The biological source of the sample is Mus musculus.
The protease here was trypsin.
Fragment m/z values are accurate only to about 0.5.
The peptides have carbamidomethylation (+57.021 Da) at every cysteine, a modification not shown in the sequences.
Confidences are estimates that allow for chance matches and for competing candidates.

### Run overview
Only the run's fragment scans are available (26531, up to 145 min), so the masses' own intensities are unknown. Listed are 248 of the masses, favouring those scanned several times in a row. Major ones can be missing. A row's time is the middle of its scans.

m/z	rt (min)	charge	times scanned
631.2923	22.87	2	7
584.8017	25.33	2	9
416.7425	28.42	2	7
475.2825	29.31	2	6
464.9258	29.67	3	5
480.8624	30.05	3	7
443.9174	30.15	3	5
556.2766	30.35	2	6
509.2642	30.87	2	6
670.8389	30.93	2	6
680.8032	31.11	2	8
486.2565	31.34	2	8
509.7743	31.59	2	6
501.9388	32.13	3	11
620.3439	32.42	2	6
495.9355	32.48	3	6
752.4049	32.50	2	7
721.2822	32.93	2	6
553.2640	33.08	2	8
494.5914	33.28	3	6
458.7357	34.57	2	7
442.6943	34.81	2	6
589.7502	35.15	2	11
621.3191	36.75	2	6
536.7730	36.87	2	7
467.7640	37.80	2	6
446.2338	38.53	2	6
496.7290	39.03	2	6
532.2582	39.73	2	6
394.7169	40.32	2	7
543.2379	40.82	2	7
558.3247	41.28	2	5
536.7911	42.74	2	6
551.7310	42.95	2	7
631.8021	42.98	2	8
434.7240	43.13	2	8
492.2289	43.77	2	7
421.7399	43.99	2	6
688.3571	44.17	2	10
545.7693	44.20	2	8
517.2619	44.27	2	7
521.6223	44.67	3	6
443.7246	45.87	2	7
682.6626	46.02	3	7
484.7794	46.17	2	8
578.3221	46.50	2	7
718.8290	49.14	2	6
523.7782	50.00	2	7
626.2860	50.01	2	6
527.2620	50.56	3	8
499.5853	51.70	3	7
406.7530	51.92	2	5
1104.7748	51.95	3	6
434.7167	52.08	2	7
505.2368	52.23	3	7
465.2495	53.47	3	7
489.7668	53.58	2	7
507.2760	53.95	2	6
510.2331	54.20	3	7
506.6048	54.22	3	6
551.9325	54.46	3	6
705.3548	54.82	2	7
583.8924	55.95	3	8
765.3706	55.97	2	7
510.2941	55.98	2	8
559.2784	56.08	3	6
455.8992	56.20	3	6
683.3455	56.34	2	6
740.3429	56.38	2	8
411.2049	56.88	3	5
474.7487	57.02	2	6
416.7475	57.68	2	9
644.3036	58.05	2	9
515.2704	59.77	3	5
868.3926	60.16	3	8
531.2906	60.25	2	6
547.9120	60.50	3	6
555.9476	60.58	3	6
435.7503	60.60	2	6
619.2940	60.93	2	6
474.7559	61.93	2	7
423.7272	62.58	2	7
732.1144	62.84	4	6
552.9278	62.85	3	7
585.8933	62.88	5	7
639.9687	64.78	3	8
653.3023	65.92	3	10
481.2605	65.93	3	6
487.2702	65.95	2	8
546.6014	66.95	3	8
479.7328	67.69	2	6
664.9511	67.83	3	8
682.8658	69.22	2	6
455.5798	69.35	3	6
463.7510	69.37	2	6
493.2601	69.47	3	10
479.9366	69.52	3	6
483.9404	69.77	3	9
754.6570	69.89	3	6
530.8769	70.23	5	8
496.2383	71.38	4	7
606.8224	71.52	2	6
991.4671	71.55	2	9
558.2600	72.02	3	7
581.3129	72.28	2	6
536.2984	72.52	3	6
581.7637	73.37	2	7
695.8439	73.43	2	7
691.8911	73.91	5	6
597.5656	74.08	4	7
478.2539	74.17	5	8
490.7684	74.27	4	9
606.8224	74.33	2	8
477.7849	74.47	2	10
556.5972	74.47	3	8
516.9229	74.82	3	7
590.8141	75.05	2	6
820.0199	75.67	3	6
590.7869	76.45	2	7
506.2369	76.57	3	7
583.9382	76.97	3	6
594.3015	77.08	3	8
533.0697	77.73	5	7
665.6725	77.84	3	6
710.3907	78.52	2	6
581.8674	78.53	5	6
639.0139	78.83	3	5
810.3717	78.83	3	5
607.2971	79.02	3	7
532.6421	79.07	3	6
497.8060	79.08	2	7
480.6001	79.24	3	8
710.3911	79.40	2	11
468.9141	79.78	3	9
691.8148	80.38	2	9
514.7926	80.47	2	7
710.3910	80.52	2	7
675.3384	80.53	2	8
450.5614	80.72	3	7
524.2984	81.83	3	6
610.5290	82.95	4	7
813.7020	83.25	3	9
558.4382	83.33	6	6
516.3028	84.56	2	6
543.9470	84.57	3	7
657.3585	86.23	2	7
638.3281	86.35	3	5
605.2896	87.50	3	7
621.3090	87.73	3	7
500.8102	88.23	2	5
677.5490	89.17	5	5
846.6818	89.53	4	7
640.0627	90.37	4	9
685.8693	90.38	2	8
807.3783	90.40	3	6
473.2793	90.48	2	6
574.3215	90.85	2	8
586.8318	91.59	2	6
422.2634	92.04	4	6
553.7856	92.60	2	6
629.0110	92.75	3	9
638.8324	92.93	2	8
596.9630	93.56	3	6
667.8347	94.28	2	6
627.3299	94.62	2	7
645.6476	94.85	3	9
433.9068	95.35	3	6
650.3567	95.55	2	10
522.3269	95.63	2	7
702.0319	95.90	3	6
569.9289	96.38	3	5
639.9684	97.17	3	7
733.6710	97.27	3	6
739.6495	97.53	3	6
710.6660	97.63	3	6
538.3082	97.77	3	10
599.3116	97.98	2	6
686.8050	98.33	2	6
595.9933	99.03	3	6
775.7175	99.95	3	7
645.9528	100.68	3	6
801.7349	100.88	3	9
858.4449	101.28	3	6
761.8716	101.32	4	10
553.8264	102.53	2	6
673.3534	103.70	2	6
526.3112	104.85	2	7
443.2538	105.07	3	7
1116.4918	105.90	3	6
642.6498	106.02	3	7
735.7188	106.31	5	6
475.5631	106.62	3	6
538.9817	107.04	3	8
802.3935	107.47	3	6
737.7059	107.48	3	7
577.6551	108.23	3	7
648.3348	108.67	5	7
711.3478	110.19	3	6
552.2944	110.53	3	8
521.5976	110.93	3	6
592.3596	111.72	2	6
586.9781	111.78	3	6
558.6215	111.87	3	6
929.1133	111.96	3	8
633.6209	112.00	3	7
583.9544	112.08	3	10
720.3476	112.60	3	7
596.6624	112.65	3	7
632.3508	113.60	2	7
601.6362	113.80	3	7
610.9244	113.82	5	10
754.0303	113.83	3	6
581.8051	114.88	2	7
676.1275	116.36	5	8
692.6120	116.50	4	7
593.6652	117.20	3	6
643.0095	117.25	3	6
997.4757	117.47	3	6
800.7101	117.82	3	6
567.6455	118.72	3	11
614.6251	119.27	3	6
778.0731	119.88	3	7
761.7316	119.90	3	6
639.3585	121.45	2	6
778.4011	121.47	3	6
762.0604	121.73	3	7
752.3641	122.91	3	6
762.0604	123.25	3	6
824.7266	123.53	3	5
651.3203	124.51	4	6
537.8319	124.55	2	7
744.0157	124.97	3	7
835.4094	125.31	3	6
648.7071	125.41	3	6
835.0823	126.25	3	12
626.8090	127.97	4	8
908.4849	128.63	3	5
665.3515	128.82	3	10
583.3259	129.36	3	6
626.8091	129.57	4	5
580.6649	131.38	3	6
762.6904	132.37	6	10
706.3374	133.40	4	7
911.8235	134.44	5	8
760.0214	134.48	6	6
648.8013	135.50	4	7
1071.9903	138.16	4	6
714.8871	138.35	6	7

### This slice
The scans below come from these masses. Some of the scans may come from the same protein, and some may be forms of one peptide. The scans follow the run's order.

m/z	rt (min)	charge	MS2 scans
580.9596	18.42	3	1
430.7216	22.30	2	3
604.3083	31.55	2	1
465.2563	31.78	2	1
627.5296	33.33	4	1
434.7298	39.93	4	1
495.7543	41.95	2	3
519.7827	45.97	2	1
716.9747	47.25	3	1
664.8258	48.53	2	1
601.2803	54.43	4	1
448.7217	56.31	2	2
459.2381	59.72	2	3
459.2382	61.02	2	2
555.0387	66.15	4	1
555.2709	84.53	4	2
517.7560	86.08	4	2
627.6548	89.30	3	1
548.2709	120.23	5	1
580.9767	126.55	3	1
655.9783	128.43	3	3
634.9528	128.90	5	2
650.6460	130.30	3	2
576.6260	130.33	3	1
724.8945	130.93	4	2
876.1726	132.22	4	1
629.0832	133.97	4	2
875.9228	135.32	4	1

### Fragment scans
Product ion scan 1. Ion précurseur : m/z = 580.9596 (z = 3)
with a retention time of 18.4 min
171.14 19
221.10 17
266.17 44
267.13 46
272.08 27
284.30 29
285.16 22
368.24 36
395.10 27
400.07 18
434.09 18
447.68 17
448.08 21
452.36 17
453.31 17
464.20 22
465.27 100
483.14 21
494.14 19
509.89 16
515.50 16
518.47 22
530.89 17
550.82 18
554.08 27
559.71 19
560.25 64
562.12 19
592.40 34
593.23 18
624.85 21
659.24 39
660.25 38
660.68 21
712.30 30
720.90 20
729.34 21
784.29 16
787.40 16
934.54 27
Fragment matches: 272.08 y2 +PR | 400.07 y3 +K | 560.25 y4 +C | 659.24 y5 +V | 787.40 y6 +Q | 515.50 y8^2 +NK | 550.82 y9^2 +A | 562.12 y14^3 | 494.14 b5 | 712.30 b7 +M[Oxidation]A | 448.08 b12^3 | 395.10 a4
Peptide call: GVEHAM[Oxidation]ANKQVCKPR (prob. 0.99)
From: Thrombospondin-1 (Thbs1, P35441)

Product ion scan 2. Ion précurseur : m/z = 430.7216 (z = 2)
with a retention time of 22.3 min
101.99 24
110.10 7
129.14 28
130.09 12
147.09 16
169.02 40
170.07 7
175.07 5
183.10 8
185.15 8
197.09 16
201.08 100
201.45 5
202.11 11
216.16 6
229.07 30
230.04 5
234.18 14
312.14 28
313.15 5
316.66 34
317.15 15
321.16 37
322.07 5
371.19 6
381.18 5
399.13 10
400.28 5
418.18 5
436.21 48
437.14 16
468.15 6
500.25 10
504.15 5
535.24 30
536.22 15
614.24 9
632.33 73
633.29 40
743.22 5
Fragment matches: 147.09 y1 +K | 234.18 y2 +S | 321.16 y3 +S | 436.21 y4 +D | 535.24 y5 +V | 632.33 y6 +P | 316.66 y6^2 | 381.18 y7^2 +E | 229.07 b2 +VE | 129.14 y1-18 | 216.16 y2-18 | 418.18 y4-18 | 614.24 y6-18 | 201.08 a2 | 437.14 y4 M+1 | 633.29 y6 M+1
Peptide call: VEPVDSSK (prob. 0.99)
From: Complement C4-B (C4b, P01029) (or a close relative)

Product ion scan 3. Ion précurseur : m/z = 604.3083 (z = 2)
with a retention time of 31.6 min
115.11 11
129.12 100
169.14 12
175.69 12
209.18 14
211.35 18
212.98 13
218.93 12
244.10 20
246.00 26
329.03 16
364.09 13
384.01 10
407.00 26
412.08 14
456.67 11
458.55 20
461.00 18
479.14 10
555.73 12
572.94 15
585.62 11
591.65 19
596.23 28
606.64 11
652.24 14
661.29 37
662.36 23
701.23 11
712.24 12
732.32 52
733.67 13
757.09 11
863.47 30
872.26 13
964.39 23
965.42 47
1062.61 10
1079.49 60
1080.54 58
Fragment matches: 661.29 y6 | 732.32 y7 +A | 863.47 y8 +M | 964.39 y9 +T | 1079.49 y10 +D | 244.10 b2 +KD
Peptide call: KDTMASIGQTR (prob. 0.99)
From: Complement C4-B (C4b, P01029)

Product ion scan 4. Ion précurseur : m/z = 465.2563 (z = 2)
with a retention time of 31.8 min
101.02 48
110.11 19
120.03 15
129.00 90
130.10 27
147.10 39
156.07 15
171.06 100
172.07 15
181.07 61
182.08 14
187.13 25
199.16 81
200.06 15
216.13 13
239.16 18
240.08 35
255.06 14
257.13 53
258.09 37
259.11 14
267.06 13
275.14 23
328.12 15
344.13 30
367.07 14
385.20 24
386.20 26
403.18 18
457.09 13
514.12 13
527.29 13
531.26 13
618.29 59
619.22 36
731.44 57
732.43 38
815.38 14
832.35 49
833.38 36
Fragment matches: 147.10 y1 +K | 275.14 y2 +K | 403.18 y3 +K | 531.26 y4 +Q | 731.44 y6 +AE | 199.16 b2 +[Gln->pyro-Glu]-QS | 527.29 b5 +AEQ | 328.12 b6^2 +K | 129.00 y1-18 | 257.13 y2-18 | 385.20 y3-18 | 386.20 y3-17 | 181.07 b2-18 | 171.06 a2
Peptide call: [Gln->pyro-Glu]-QSAEQKKK (prob. 0.95)
From: Early endosome antigen 1 (Eea1, Q8BL66)

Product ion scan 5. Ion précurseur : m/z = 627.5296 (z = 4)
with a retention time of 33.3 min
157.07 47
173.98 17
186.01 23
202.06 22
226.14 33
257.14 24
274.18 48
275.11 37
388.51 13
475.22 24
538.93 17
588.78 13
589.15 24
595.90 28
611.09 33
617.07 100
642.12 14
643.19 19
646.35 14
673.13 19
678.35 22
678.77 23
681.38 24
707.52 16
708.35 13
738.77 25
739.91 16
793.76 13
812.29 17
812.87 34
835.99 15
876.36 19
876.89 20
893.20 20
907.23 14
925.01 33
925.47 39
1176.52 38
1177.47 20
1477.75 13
Fragment matches: 1176.52 y10 | 589.15 y10^2 | 681.38 y12^2 +GK | 738.77 y13^2 +N[Deamidated] | 812.29 y14^2 +M[Oxidation] | 876.36 y15^2 +Q | 925.01 y16^2 +P | 617.07 y16^3 | 646.35 y17^3 +S | 678.77 y18^3 +P | 707.52 y19^3 +S | 274.18 b2 +LC | 475.22 b4 +NS | 1177.47 y10 M+1
Peptide call: LCNSPSPQM[Oxidation]N[Deamidated]GKPCEGEARETK (prob. 0.98)
From: Thrombospondin-1 (Thbs1, P35441)

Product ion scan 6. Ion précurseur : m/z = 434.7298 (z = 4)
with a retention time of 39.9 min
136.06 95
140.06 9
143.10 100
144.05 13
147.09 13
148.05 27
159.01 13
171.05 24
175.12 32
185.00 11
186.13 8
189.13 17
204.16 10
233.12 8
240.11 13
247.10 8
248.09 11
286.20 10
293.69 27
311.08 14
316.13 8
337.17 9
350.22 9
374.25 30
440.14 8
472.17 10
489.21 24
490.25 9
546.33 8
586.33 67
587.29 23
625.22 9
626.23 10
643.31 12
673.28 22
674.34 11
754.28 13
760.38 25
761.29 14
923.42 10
Fragment matches: 175.12 y1 +R | 374.25 y3 +AK | 489.21 y4 +D | 586.33 y5 +P | 293.69 y5^2 | 673.28 y6 +S | 337.17 y6^2 | 760.38 y7 +S | 923.42 y8 +Y | 171.05 b2 +AV | 286.20 y2-17 | 240.11 b3-18 | 143.10 a2 | 136.06 imm(Y) | 490.25 y4 M+1 | 587.29 y5 M+1 | 674.34 y6 M+1 | 761.29 y7 M+1
Peptide call: AVSEKLGQYSSPDAKR (prob. 0.99)
From: Complement C4-B (C4b, P01029)

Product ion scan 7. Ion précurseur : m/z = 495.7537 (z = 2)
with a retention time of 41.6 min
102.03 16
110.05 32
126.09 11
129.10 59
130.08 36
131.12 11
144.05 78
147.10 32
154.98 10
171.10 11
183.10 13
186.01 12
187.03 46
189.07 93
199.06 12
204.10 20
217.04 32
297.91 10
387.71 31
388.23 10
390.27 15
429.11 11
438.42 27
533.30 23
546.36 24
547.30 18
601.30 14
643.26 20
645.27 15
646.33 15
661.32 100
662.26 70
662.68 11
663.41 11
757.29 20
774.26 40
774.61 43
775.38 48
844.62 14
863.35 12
Fragment matches: 147.10 y1 +K | 204.10 y2 +G | 390.27 y3 +W | 546.36 y4 +R | 661.32 y5 +D | 774.26 y6 +I | 387.71 y6^2 | 438.42 y7^2 +T | 217.04 b2 +DT | 601.30 b5 +IDR | 129.10 y1-18 | 186.01 y2-18 | 199.06 b2-18 | 189.07 a2
Peptide call: DTIDRWGK (prob. 0.99)
From: Corticosteroid-binding globulin (Serpina6, Q06770)

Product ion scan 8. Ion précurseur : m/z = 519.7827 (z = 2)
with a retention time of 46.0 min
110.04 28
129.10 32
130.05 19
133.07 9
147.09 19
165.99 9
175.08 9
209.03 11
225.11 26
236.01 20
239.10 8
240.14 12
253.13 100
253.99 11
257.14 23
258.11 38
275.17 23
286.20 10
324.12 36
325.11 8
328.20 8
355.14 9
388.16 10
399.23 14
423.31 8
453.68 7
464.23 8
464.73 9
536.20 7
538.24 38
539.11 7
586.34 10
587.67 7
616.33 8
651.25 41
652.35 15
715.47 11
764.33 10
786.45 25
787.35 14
Fragment matches: 147.09 y1 +K | 275.17 y2 +Q | 388.16 y3 +I | 616.33 y5 +DL | 715.47 y6 +V | 786.45 y7 +A | 253.13 b2 +DH | 324.12 b3 +A | 423.31 b4 +V | 538.24 b5 +D | 651.25 b6 +L | 764.33 b7 +I | 129.10 y1-18 | 257.14 y2-18 | 258.11 y2-17 | 225.11 a2 | 110.04 imm(H) | 539.11 b5 M+1 | 652.35 b6 M+1 | 787.35 y7 M+1
Peptide call: DHAVDLIQK (prob. 0.99)
From: Complement C4-B (C4b, P01029)

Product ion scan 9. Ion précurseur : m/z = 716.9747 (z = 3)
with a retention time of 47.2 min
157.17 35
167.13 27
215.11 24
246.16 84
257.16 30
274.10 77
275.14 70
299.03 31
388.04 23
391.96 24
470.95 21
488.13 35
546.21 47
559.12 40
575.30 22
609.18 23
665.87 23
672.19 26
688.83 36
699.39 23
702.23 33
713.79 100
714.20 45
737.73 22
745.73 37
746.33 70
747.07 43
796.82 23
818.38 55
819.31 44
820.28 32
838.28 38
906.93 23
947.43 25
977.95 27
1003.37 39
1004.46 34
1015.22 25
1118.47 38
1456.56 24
Relative to scan 5, the neutral mass is about 358.19 Da lighter. Recurring here: scan 5's b2. Shifted by that mass, divided by the ion's charge: that scan's y10 to 818.38 (y7 here), y16^2 to 745.73 (y13^2 here), y18^3 to 559.12 (y15^3 here).
Fragment matches: 246.16 y2 +AR | 818.38 y7 | 1003.37 y9 +GK | 1118.47 y10 +N[Deamidated] | 745.73 y13^2 +PQM[Oxidation] | 838.28 y15^2 +PS | 559.12 y15^3 | 274.10 b2 +LC | 388.04 b3 +N | 157.17 y1-18
Peptide call: LCNSPSPQM[Oxidation]N[Deamidated]GKPCEGEAR (prob. 0.90)
From: Thrombospondin-1 (Thbs1, P35441)

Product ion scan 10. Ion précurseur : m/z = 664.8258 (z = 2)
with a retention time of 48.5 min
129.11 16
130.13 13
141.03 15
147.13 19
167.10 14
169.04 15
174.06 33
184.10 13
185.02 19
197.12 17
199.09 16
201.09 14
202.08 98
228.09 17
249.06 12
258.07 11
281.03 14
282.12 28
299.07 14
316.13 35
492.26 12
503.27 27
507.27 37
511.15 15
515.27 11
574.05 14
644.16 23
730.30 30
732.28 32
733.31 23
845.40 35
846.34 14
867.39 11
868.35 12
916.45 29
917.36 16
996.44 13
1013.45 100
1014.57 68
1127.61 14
Fragment matches: 147.13 y1 +K | 503.27 y4 +NLE | 732.28 y6 +ND | 845.40 y7 +L | 916.45 y8 +A | 1013.45 y9 +P | 507.27 y9^2 | 1127.61 y10 +N | 202.08 b2 +NS | 316.13 b3 +N | 129.11 y1-18 | 258.07 y2-18 | 996.44 y9-17 | 184.10 b2-18 | 185.02 b2-17 | 299.07 b3-17 | 174.06 a2 | 846.34 y7 M+1 | 917.36 y8 M+1 | 1014.57 y9 M+1
Peptide call: NSNPALNDNLEK (prob. 0.99)
From: Chloride intracellular channel protein 1 (Clic1, Q9Z1Q5)

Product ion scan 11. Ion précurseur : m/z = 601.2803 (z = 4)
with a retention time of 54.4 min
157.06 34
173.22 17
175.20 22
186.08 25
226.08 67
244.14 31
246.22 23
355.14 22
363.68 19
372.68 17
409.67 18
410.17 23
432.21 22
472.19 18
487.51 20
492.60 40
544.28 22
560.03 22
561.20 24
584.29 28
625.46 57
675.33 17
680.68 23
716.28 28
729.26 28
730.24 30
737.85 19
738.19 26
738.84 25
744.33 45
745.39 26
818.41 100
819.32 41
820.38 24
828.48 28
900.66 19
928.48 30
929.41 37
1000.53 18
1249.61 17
Fragment matches: 175.20 y1 +R | 246.22 y2 +A | 432.21 y4 +GE | 561.20 y5 +E | 818.41 y7 +PC | 409.67 y7^2 | 560.03 y10^2 +N[Deamidated]GK | 1249.61 y11 +M | 625.46 y11^2 | 738.19 y13^2 +PQ | 492.60 y13^3 | 744.33 b6 | 372.68 b6^2 | 928.48 b8 +PS | 157.06 y1-18 | 544.28 y5-17 | 929.41 y8-17 | 745.39 b6 M+1 | 819.32 y7 M+1
Peptide call: IRLCNSPSPQMN[Deamidated]GKPCEGEAR (prob. 0.90)
From: Thrombospondin-1 (Thbs1, P35441)

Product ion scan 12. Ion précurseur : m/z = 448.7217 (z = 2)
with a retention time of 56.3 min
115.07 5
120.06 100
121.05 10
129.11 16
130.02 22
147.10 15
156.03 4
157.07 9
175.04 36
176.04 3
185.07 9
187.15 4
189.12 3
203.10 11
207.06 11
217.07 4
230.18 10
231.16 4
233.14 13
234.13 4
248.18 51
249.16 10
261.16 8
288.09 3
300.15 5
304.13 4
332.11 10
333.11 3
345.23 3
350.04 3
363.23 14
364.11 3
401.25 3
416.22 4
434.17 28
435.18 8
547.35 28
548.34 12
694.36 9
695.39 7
Fragment matches: 147.10 y1 +K | 248.18 y2 +T | 363.23 y3 +D | 434.17 y4 +A | 547.35 y5 +L | 694.36 y6 +F | 203.10 b2 +DS | 350.04 b3 +F | 129.11 y1-18 | 130.02 y1-17 | 230.18 y2-18 | 345.23 y3-18 | 416.22 y4-18 | 185.07 b2-18 | 332.11 b3-18 | 175.04 a2 | 120.06 imm(F) | 364.11 y3 M+1 | 435.18 y4 M+1 | 548.34 y5 M+1
Peptide call: DSFLADTK (prob. 0.99)
From: Corticosteroid-binding globulin (Serpina6, Q06770)

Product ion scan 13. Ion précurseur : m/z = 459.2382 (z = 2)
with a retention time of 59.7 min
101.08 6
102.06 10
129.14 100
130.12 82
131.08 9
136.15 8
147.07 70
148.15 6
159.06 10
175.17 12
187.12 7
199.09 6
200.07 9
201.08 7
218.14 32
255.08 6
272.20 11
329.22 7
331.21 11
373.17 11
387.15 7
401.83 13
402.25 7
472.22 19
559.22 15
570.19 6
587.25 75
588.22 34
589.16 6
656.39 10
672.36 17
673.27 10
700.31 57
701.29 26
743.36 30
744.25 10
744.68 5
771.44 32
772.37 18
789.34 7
Fragment matches: 147.07 y1 +K | 218.14 y2 +A | 331.21 y3 +I | 402.25 y4 +A | 401.83 y7^2 +RDE | 272.20 b2 +DR | 387.15 b3 +D | 587.25 b5 +EA | 700.31 b6 +I | 771.44 b7 +A | 129.14 y1-18 | 200.07 y2-18 | 255.08 b2-17 | 570.19 b5-17 | 559.22 a5 | 672.36 a6 | 588.22 b5 M+1 | 701.29 b6 M+1 | 772.37 b7 M+1
Peptide call: DRDEAIAK (prob. 0.99)
From: BICD family-like cargo adapter 1 (Bicdl1, A0JNT9)

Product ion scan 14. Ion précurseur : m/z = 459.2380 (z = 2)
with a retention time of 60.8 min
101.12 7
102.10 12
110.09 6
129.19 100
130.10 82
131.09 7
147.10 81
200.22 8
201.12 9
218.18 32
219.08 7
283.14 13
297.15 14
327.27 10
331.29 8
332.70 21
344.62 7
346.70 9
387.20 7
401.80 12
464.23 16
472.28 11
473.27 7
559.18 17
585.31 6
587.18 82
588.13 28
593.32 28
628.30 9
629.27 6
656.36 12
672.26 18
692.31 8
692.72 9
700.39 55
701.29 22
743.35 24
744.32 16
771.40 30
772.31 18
The same precursor as scan 13. The peaks in common include that scan's b3, b5, b6, b7, y1, y2, y3 and y7^2.
Fragment matches: 147.10 y1 +K | 218.18 y2 +A | 331.29 y3 +I | 401.80 y7^2 | 387.20 b3 +DRD | 587.18 b5 +EA | 700.39 b6 +I | 771.40 b7 +A | 129.19 y1-18 | 200.22 y2-18 | 201.12 y2-17 | 628.30 y6-18 | 743.35 a7 | 588.13 b5 M+1 | 701.29 b6 M+1 | 772.31 b7 M+1
Peptide call: DRDEAIAK (prob. 0.99)
From: BICD family-like cargo adapter 1 (Bicdl1, A0JNT9)

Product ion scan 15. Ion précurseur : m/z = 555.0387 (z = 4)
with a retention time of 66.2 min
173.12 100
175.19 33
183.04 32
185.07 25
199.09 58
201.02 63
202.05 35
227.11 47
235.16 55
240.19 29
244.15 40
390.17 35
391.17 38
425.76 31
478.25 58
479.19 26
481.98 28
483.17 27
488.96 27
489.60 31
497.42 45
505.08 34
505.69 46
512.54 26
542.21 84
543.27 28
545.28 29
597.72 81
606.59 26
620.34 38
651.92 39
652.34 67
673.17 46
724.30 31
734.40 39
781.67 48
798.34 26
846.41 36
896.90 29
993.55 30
Fragment matches: 175.19 y1 +R | 542.21 y4 +GYM[Oxidation] | 798.34 y6 +QK | 724.30 y12^2 | 781.67 y13^2 +D | 673.17 y17^3 | 201.02 b2 +LS | 652.34 y5-18 | 173.12 a2 | 597.72 b11^2 or y15^3 | 543.27 y4 M+1
Peptide call: LSPETKDHAVDLIQKGYM[Oxidation]R (prob. 0.90)
From: Complement C4-B (C4b, P01029)

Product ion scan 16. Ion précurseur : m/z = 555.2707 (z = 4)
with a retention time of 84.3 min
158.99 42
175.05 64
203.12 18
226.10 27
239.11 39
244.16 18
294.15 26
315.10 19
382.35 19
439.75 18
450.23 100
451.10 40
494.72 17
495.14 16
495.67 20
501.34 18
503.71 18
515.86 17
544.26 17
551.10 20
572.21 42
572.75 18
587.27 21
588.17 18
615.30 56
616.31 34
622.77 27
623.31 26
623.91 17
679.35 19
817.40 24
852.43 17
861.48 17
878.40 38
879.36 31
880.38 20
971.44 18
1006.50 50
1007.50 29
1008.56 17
Fragment matches: 175.05 y1 +R | 450.23 y4 +GAF | 587.27 y5 +H | 294.15 y5^2 | 878.40 y8 +GSF | 439.75 y8^2 | 1006.50 y9 +Q | 503.71 y9^2 | 572.21 y10^2 +H | 622.77 y11^2 +T | 679.35 y12^2 +L | 203.12 b2 +MA | 495.67 b14^3 | 551.10 precursor-18^4 | 158.99 imm(W) | 451.10 y4 M+1 | 1007.50 y9 M+1
Peptide call: MADKAASWLTHQGSFHGAFR (prob. 0.99)
From: Complement C4-B (C4b, P01029)

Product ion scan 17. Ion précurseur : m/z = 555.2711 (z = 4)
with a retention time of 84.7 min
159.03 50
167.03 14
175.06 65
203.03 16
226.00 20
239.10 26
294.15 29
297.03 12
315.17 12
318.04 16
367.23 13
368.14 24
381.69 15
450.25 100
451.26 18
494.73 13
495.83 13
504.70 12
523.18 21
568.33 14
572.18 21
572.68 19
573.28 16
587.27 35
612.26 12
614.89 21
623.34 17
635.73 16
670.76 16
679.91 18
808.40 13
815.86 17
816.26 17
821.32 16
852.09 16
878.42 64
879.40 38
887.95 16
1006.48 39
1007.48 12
Same precursor as scan 16 and at about the same time. Shared peaks include scan 16's b2, y1, y4, y5, y5^2, y8, y9 and y10^2.
Fragment matches: 175.06 y1 +R | 450.25 y4 +GAF | 587.27 y5 +H | 294.15 y5^2 | 821.32 y7 +SF | 878.42 y8 +G | 1006.48 y9 +Q | 572.18 y10^2 +H | 815.86 y14^2 | 203.03 b2 +MA | 318.04 b3 +D | 159.03 imm(W) | 451.26 y4 M+1 | 879.40 y8 M+1 | 1007.48 y9 M+1
Peptide call: MADKAASWLTHQGSFHGAFR (prob. 0.99)
From: Complement C4-B (C4b, P01029)

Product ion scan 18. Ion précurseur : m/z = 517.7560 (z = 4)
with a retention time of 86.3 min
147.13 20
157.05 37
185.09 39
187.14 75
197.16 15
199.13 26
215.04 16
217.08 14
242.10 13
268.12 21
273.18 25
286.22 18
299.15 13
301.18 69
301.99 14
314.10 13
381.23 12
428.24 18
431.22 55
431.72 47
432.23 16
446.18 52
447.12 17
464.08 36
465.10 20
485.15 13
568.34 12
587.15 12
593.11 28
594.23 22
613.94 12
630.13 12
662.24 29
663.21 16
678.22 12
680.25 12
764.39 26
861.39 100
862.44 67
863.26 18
Fragment matches: 147.13 y1 +K | 764.39 y6 | 861.39 y7 +P | 431.22 y7^2 | 301.18 b2 +HY | 464.08 b3 +Y | 593.11 b4 +E | 680.25 b5 +S | 446.18 b3-18 | 662.24 b5-18 | 273.18 a2 | 447.12 b3-18 M+1 | 862.44 y7 M+1
Peptide call: HYYESEALTIPSKDWTK (prob. 0.99)
From: Corticosteroid-binding globulin (Serpina6, Q06770)

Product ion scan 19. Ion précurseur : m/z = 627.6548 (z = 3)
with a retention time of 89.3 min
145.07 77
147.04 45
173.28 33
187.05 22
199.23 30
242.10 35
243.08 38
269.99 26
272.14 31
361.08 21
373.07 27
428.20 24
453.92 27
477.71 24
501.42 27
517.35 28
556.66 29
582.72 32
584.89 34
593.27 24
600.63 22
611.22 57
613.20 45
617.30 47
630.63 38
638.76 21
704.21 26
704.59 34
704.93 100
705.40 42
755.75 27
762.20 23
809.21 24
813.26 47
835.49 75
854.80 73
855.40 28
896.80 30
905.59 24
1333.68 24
Fragment matches: 361.08 y3 +VSR | 611.22 y5 +YS | 809.21 y7 +VV | 453.92 y8^2 +P | 582.72 y10^2 +RT | 630.63 y11^2 +P | 704.59 y12^2 +F | 762.20 y13^2 +D | 854.80 y15^2 +DA | 905.59 y16^2 +T | 173.28 b2 +AT | 269.99 b3-18 | 145.07 a2 | 593.27 y5-18 or a6 | 896.80 y16-18^2 or y16-17^2
Peptide call: ATDADFPRTPVVYSVSR (prob. 0.99)
From: Cadherin-related family member 3 (Cdhr3, Q8BL00)

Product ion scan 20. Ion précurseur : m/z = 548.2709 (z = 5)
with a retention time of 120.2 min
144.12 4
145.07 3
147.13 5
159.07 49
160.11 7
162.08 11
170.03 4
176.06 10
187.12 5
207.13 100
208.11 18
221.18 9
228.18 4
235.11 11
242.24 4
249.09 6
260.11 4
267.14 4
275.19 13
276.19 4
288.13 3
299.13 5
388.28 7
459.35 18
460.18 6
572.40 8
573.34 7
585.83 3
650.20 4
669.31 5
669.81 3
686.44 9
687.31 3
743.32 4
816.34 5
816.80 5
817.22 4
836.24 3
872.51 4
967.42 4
Fragment matches: 147.13 y1 +K | 275.19 y2 +K | 388.28 y3 +I | 459.35 y4 +A | 572.40 y5 +L | 686.44 y6 +N | 872.51 y7 +W | 235.11 b2 +SF | 207.13 a2 | 159.07 imm(W) | 460.18 y4 M+1 | 687.31 y6 M+1
Peptide call: SFFTDDDKQDHLTWEWNLAIKK (prob. 0.90)
From: Rho GDP-dissociation inhibitor 2 (Arhgdib, Q61599)

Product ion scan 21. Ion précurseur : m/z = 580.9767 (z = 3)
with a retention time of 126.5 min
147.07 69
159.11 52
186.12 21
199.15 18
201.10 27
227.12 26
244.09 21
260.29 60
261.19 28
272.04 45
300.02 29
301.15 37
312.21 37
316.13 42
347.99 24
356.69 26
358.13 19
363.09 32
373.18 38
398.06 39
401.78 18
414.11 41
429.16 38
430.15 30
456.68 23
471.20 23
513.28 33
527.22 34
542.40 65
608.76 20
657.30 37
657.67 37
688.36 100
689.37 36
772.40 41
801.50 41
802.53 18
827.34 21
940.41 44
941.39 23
Fragment matches: none
Peptide call: unassigned

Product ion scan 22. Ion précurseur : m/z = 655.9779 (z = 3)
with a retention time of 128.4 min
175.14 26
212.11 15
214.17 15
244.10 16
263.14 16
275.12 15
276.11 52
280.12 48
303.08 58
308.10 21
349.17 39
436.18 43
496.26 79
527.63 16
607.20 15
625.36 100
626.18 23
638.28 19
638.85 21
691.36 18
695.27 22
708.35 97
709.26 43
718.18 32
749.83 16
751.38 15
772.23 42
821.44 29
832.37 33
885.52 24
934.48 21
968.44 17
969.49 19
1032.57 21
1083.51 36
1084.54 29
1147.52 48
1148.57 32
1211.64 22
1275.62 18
Fragment matches: 175.14 y1 +R | 349.17 y3 +SS | 496.26 y4 +F | 625.36 y5 +E | 772.23 y6 +M[Oxidation] | 885.52 y7 +L | 1032.57 y8 +F | 1147.52 y9 +D | 1275.62 y10 +K | 638.28 y10^2 | 695.27 y11^2 +L | 832.37 y13^2 +FQ | 303.08 b3 +AAC | 691.36 b6 +FQL | 934.48 b8 +KD | 244.10 y2-18 | 607.20 y5-18 | 275.12 a3 | 626.18 y5 M+1 | 1148.57 y9 M+1
Peptide call: AACFQLKDFLM[Oxidation]EFSSR (prob. 0.99)
From: Complement C4-B (C4b, P01029) (or a close relative)

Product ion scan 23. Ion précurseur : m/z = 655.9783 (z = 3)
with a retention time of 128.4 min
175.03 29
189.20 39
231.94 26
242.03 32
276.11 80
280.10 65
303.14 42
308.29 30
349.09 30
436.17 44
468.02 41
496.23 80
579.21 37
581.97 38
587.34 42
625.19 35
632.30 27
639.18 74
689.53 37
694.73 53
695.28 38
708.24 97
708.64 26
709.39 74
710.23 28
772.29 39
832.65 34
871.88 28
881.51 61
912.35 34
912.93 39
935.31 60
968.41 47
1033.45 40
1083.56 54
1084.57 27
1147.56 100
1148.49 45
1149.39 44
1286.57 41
Same precursor as scan 22 and at about the same time. Recurring here: that scan's b3, y1, y3, y4, y5, y6, y9 and y13^2.
Fragment matches: 175.03 y1 +R | 349.09 y3 +SS | 496.23 y4 +F | 625.19 y5 +E | 772.29 y6 +M[Oxidation] | 1147.56 y9 +DFL | 694.73 y11^2 +LK | 832.65 y13^2 +FQ | 912.35 y14^2 +C | 632.30 y15^3 +A | 303.14 b3 +AAC | 468.02 b8^2 | 1148.49 y9 M+1
Peptide call: AACFQLKDFLM[Oxidation]EFSSR (prob. 0.99)
From: Complement C4-B (C4b, P01029) (or a close relative)

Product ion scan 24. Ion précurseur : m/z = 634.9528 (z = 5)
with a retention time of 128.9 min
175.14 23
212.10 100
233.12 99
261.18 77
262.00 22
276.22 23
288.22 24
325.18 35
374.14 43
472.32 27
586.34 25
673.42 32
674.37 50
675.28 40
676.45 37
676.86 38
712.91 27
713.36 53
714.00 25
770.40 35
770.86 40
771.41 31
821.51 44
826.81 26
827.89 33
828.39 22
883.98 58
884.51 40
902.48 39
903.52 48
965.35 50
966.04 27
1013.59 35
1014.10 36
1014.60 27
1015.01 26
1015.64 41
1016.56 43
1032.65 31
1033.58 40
Fragment matches: 175.14 y1 +R | 288.22 y2 +L | 472.32 y4 +AI | 586.34 y5 +N | 673.42 y6 +S | 902.48 y8 +TQ | 1015.64 y9 +I | 712.91 y13^2 | 770.86 y14^2 +D | 883.98 y16^2 +LI | 965.35 y17^2 +Y | 1013.59 y18^2 +P | 966.04 y26^3 | 276.22 b2 +FK | 674.37 b6 | 821.51 b7 +F | 1032.65 b9 +PN | 676.86 b18^3
Peptide call: FKLGLDFPNLPYLIDGSHKITQSNAILR (prob. 0.99)
From: Glutathione S-transferase Mu 1 (Gstm1, P10649) (or a close relative)

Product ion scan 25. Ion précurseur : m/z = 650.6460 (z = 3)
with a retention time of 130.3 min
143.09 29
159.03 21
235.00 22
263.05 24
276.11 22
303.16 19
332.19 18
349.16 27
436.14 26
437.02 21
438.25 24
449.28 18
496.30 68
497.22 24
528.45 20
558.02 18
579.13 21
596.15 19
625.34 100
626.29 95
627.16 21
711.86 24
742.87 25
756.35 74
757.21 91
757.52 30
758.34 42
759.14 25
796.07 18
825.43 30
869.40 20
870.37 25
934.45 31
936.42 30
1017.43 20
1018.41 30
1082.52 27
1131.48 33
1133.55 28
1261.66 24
Relative to scan 22, the neutral mass is about 16.00 Da lighter. Recurring here: scan 22's b3, b8, y3, y4 and y5. Moved by the same mass: scan 22's y6 to 756.35, y7 to 869.40, y9 to 1131.48.
Fragment matches: 349.16 y3 +SSR | 496.30 y4 +F | 625.34 y5 +E | 756.35 y6 +M | 869.40 y7 +L | 1131.48 y9 +DF | 143.09 b2 +AA | 303.16 b3 +C | 934.45 b8 | 332.19 y3-17 | 497.22 y4 M+1
Peptide call: AACFQLKDFLMEFSSR (prob. 0.99)
From: Complement C4-B (C4b, P01029) (or a close relative)

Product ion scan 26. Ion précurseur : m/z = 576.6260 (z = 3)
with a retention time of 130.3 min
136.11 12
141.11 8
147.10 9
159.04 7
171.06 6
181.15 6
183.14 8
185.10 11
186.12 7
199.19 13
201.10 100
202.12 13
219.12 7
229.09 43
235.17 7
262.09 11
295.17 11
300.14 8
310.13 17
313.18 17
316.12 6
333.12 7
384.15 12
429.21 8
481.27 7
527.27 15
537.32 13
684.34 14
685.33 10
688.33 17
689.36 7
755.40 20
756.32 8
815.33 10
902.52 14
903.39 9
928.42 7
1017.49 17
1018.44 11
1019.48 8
Fragment matches: 147.10 y1 +K | 310.13 y2 +Y | 537.32 y4 +NL | 684.34 y5 +F | 755.40 y6 +A | 902.52 y7 +F | 1017.49 y8 +D | 229.09 b2 +DL | 300.14 b3 +A | 199.19 b4^2 +P | 201.10 a2 | 136.11 imm(Y) | 756.32 y6 M+1 | 903.39 y7 M+1 | 1018.44 y8 M+1
Peptide call: DLAPTNVDFAFNLYK (prob. 0.99)
From: Corticosteroid-binding globulin (Serpina6, Q06770)

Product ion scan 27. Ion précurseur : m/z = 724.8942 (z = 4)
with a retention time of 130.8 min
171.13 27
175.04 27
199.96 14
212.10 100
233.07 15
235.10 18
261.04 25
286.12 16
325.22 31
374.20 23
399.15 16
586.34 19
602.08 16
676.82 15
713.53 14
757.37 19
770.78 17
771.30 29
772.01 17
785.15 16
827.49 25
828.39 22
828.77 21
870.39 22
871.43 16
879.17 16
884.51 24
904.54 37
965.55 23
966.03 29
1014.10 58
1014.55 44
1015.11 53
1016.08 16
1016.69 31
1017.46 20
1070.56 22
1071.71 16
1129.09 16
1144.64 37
Relative to scan 24, the neutral mass is about 274.18 Da lighter. Shared peaks include that scan's y1, y5, y14^2 and y17^2.
Fragment matches: 175.04 y1 +R | 586.34 y5 | 1016.69 y9 | 1144.64 y10 +K | 713.53 y13^2 +GSH | 770.78 y14^2 +D | 827.49 y15^2 +I | 965.55 y17^2 +YL | 1014.10 y18^2 +P | 1070.56 y19^2 +L | 171.13 b2 +LG | 399.15 b4 +LD | 757.37 b7 +FPN | 870.39 b8 +L | 871.43 b8 M+1
Peptide call: LGLDFPNLPYLIDGSHKITQ[Deamidated]SNAILR (prob. 0.50) or LGLDFPNLPYLIDGSHKITQSN[Deamidated]AILR (prob. 0.20)
These differ only in where the modification sits.
From: Glutathione S-transferase Mu 1 (Gstm1, P10649) (or a close relative), if the peptide is right

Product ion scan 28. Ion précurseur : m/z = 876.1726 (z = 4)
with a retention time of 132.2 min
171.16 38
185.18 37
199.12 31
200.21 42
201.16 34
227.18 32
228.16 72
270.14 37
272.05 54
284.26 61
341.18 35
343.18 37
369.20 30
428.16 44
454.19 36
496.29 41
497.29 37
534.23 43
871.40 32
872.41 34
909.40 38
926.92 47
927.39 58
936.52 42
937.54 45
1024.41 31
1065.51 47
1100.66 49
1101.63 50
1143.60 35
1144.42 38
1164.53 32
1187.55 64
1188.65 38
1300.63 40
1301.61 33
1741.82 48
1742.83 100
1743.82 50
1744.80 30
Fragment matches: 284.26 y2 +HK | 200.21 y3^2 +D | 496.29 y4 +P | 909.40 y7 +YYS | 1024.41 y8 +D | 1187.55 y9 +Y | 1300.63 y10 +L | 1741.82 y15 | 936.52 b9 | 1065.51 b10 +E | 1164.53 b11 +V | 428.16 b4-18 | 1188.65 y9 M+1 | 1301.61 y10 M+1
Peptide call: ECVGFGASQEVVVGLVQPSSAVLYDYYSPDHK via the M+1 peak (prob. 0.90)
From: Complement C4-B (C4b, P01029)

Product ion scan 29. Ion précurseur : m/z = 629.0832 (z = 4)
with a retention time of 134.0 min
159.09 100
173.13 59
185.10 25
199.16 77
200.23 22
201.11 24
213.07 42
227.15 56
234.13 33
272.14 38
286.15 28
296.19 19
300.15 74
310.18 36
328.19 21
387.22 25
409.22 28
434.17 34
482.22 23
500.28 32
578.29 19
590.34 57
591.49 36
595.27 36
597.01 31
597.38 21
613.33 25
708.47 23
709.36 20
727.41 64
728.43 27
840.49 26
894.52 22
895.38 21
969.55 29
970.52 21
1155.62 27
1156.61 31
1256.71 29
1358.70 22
Fragment matches: 234.13 y2 +SK | 434.17 y4 +SL | 590.34 y6 +GV | 727.41 y7 +H | 840.49 y8 +I | 969.55 y9 +E | 1155.62 y10 +W | 578.29 y10^2 | 1256.71 y11 +T | 597.01 y16^3 | 227.15 b2 +LL | 328.19 b3 +T | 613.33 b5 +VW | 1156.61 b10 | 1358.70 b12 +TT | 310.18 b3-18 | 409.22 b4-18 | 595.27 b5-18 | 708.47 b6-18 | 199.16 a2 | 300.15 a3 | 159.09 imm(W) | 728.43 y7 M+1 | 970.52 y9 M+1
Peptide call: LLTVWLPDSMTTWEIHGVSLSK (prob. 0.99)
From: Complement C4-B (C4b, P01029)

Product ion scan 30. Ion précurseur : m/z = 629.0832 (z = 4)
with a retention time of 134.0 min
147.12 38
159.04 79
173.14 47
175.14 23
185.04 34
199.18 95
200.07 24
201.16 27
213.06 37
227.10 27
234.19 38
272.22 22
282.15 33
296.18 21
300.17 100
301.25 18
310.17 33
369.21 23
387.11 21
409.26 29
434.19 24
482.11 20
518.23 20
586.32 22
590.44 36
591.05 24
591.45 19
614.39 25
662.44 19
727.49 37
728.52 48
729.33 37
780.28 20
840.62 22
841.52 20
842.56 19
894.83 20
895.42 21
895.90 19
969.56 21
Same precursor as scan 29 and at about the same time. Recurring here: scan 29's b2, y2, y4, y6, y7, y8 and y9.
Fragment matches: 147.12 y1 +K | 234.19 y2 +S | 434.19 y4 +SL | 590.44 y6 +GV | 727.49 y7 +H | 840.62 y8 +I | 969.56 y9 +E | 894.83 y16^2 | 227.10 b2 +LL | 310.17 b3-18 | 409.26 b4-18 | 199.18 a2 | 300.17 a3 | 159.04 imm(W)
Peptide call: LLTVWLPDSMTTWEIHGVSLSK (prob. 0.90)
From: Complement C4-B (C4b, P01029)

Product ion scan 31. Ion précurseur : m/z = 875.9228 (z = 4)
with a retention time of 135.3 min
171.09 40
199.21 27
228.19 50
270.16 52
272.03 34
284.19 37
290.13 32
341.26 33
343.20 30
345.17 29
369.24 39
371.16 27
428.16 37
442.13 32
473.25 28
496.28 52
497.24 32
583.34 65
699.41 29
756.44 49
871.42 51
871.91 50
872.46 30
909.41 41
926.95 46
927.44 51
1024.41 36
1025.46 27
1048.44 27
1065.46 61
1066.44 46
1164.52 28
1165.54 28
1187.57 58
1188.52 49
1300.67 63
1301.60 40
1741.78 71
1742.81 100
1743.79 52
Fragment matches: 284.19 y2 +HK | 496.28 y4 +PD | 583.34 y5 +S | 909.41 y7 +YY | 1024.41 y8 +D | 1187.57 y9 +Y | 1300.67 y10 +L | 1741.78 y15 | 290.13 b2 +EC | 1065.46 b10 | 1164.52 b11 +V | 371.16 b3-18 | 428.16 b4-18 | 1048.44 b10-17 | 1025.46 y8 M+1 | 1066.44 b10 M+1 | 1188.52 y9 M+1 | 1301.60 y10 M+1
Peptide call: ECVGFGASQEVVVGLVQPSSAVLYDYYSPDHK (prob. 0.90)
From: Complement C4-B (C4b, P01029)

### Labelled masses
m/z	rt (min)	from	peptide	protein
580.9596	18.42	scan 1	GVEHAM[Oxidation]ANKQVCKPR	Thbs1
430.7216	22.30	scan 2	VEPVDSSK	C4b (or a close relative)
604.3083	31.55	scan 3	KDTMASIGQTR	C4b
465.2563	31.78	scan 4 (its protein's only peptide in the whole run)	[Gln->pyro-Glu]-QSAEQKKK	Eea1 (rests on one peptide)
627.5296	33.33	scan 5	LCNSPSPQM[Oxidation]N[Deamidated]GKPCEGEARETK	Thbs1
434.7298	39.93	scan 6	AVSEKLGQYSSPDAKR	C4b
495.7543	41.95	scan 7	DTIDRWGK	Serpina6
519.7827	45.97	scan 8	DHAVDLIQK	C4b
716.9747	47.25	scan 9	LCNSPSPQM[Oxidation]N[Deamidated]GKPCEGEAR	Thbs1
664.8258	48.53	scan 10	NSNPALNDNLEK	Clic1
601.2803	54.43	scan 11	IRLCNSPSPQMN[Deamidated]GKPCEGEAR	Thbs1
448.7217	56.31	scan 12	DSFLADTK	Serpina6
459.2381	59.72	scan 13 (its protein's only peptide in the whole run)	DRDEAIAK	Bicdl1 (rests on one peptide)
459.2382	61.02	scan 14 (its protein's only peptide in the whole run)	DRDEAIAK	Bicdl1 (rests on one peptide)
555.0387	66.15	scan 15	LSPETKDHAVDLIQKGYM[Oxidation]R	C4b
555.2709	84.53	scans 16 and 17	MADKAASWLTHQGSFHGAFR	C4b
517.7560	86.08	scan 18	HYYESEALTIPSKDWTK	Serpina6
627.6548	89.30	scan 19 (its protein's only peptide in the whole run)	ATDADFPRTPVVYSVSR	Cdhr3 (rests on one peptide)
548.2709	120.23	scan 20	SFFTDDDKQDHLTWEWNLAIKK	Arhgdib
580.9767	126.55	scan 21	no label	-
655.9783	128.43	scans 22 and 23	AACFQLKDFLM[Oxidation]EFSSR	C4b (or a close relative)
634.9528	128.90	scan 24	FKLGLDFPNLPYLIDGSHKITQSNAILR	Gstm1 (or a close relative)
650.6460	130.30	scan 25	AACFQLKDFLMEFSSR	C4b (or a close relative)
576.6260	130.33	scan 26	DLAPTNVDFAFNLYK	Serpina6
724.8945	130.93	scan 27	LGLDFPNLPYLIDGSHKITQ[Deamidated]SNAILR (uncertain)	Gstm1 (or a close relative), if the peptide is right
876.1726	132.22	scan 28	ECVGFGASQEVVVGLVQPSSAVLYDYYSPDHK via the M+1 peak	C4b
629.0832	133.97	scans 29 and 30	LLTVWLPDSMTTWEIHGVSLSK	C4b
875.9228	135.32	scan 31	ECVGFGASQEVVVGLVQPSSAVLYDYYSPDHK	C4b

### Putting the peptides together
- Scans 1, 5, 9 and 11: 4 peptides of Thrombospondin-1 (Thbs1, P35441). These scans cover residues 459-482 and 633-647 of its 1170 residues.
- Scans 2, 3, 6, 8, 15, 16, 17, 22, 23, 25, 28, 29, 30 and 31: 9 peptides of Complement C4-B (C4b, P01029). These scans cover residues 684-699, 784-813, 1033-1051, 1277-1296, 1528-1559, 1649-1659 and 1719-1734 of its 1738 residues. 2 of the peptides could also come from a close relative.
- Scans 7, 12, 18 and 26: 4 peptides of Corticosteroid-binding globulin (Serpina6, Q06770). These scans cover residues 33-47, 134-158 and 276-283 of its 397 residues.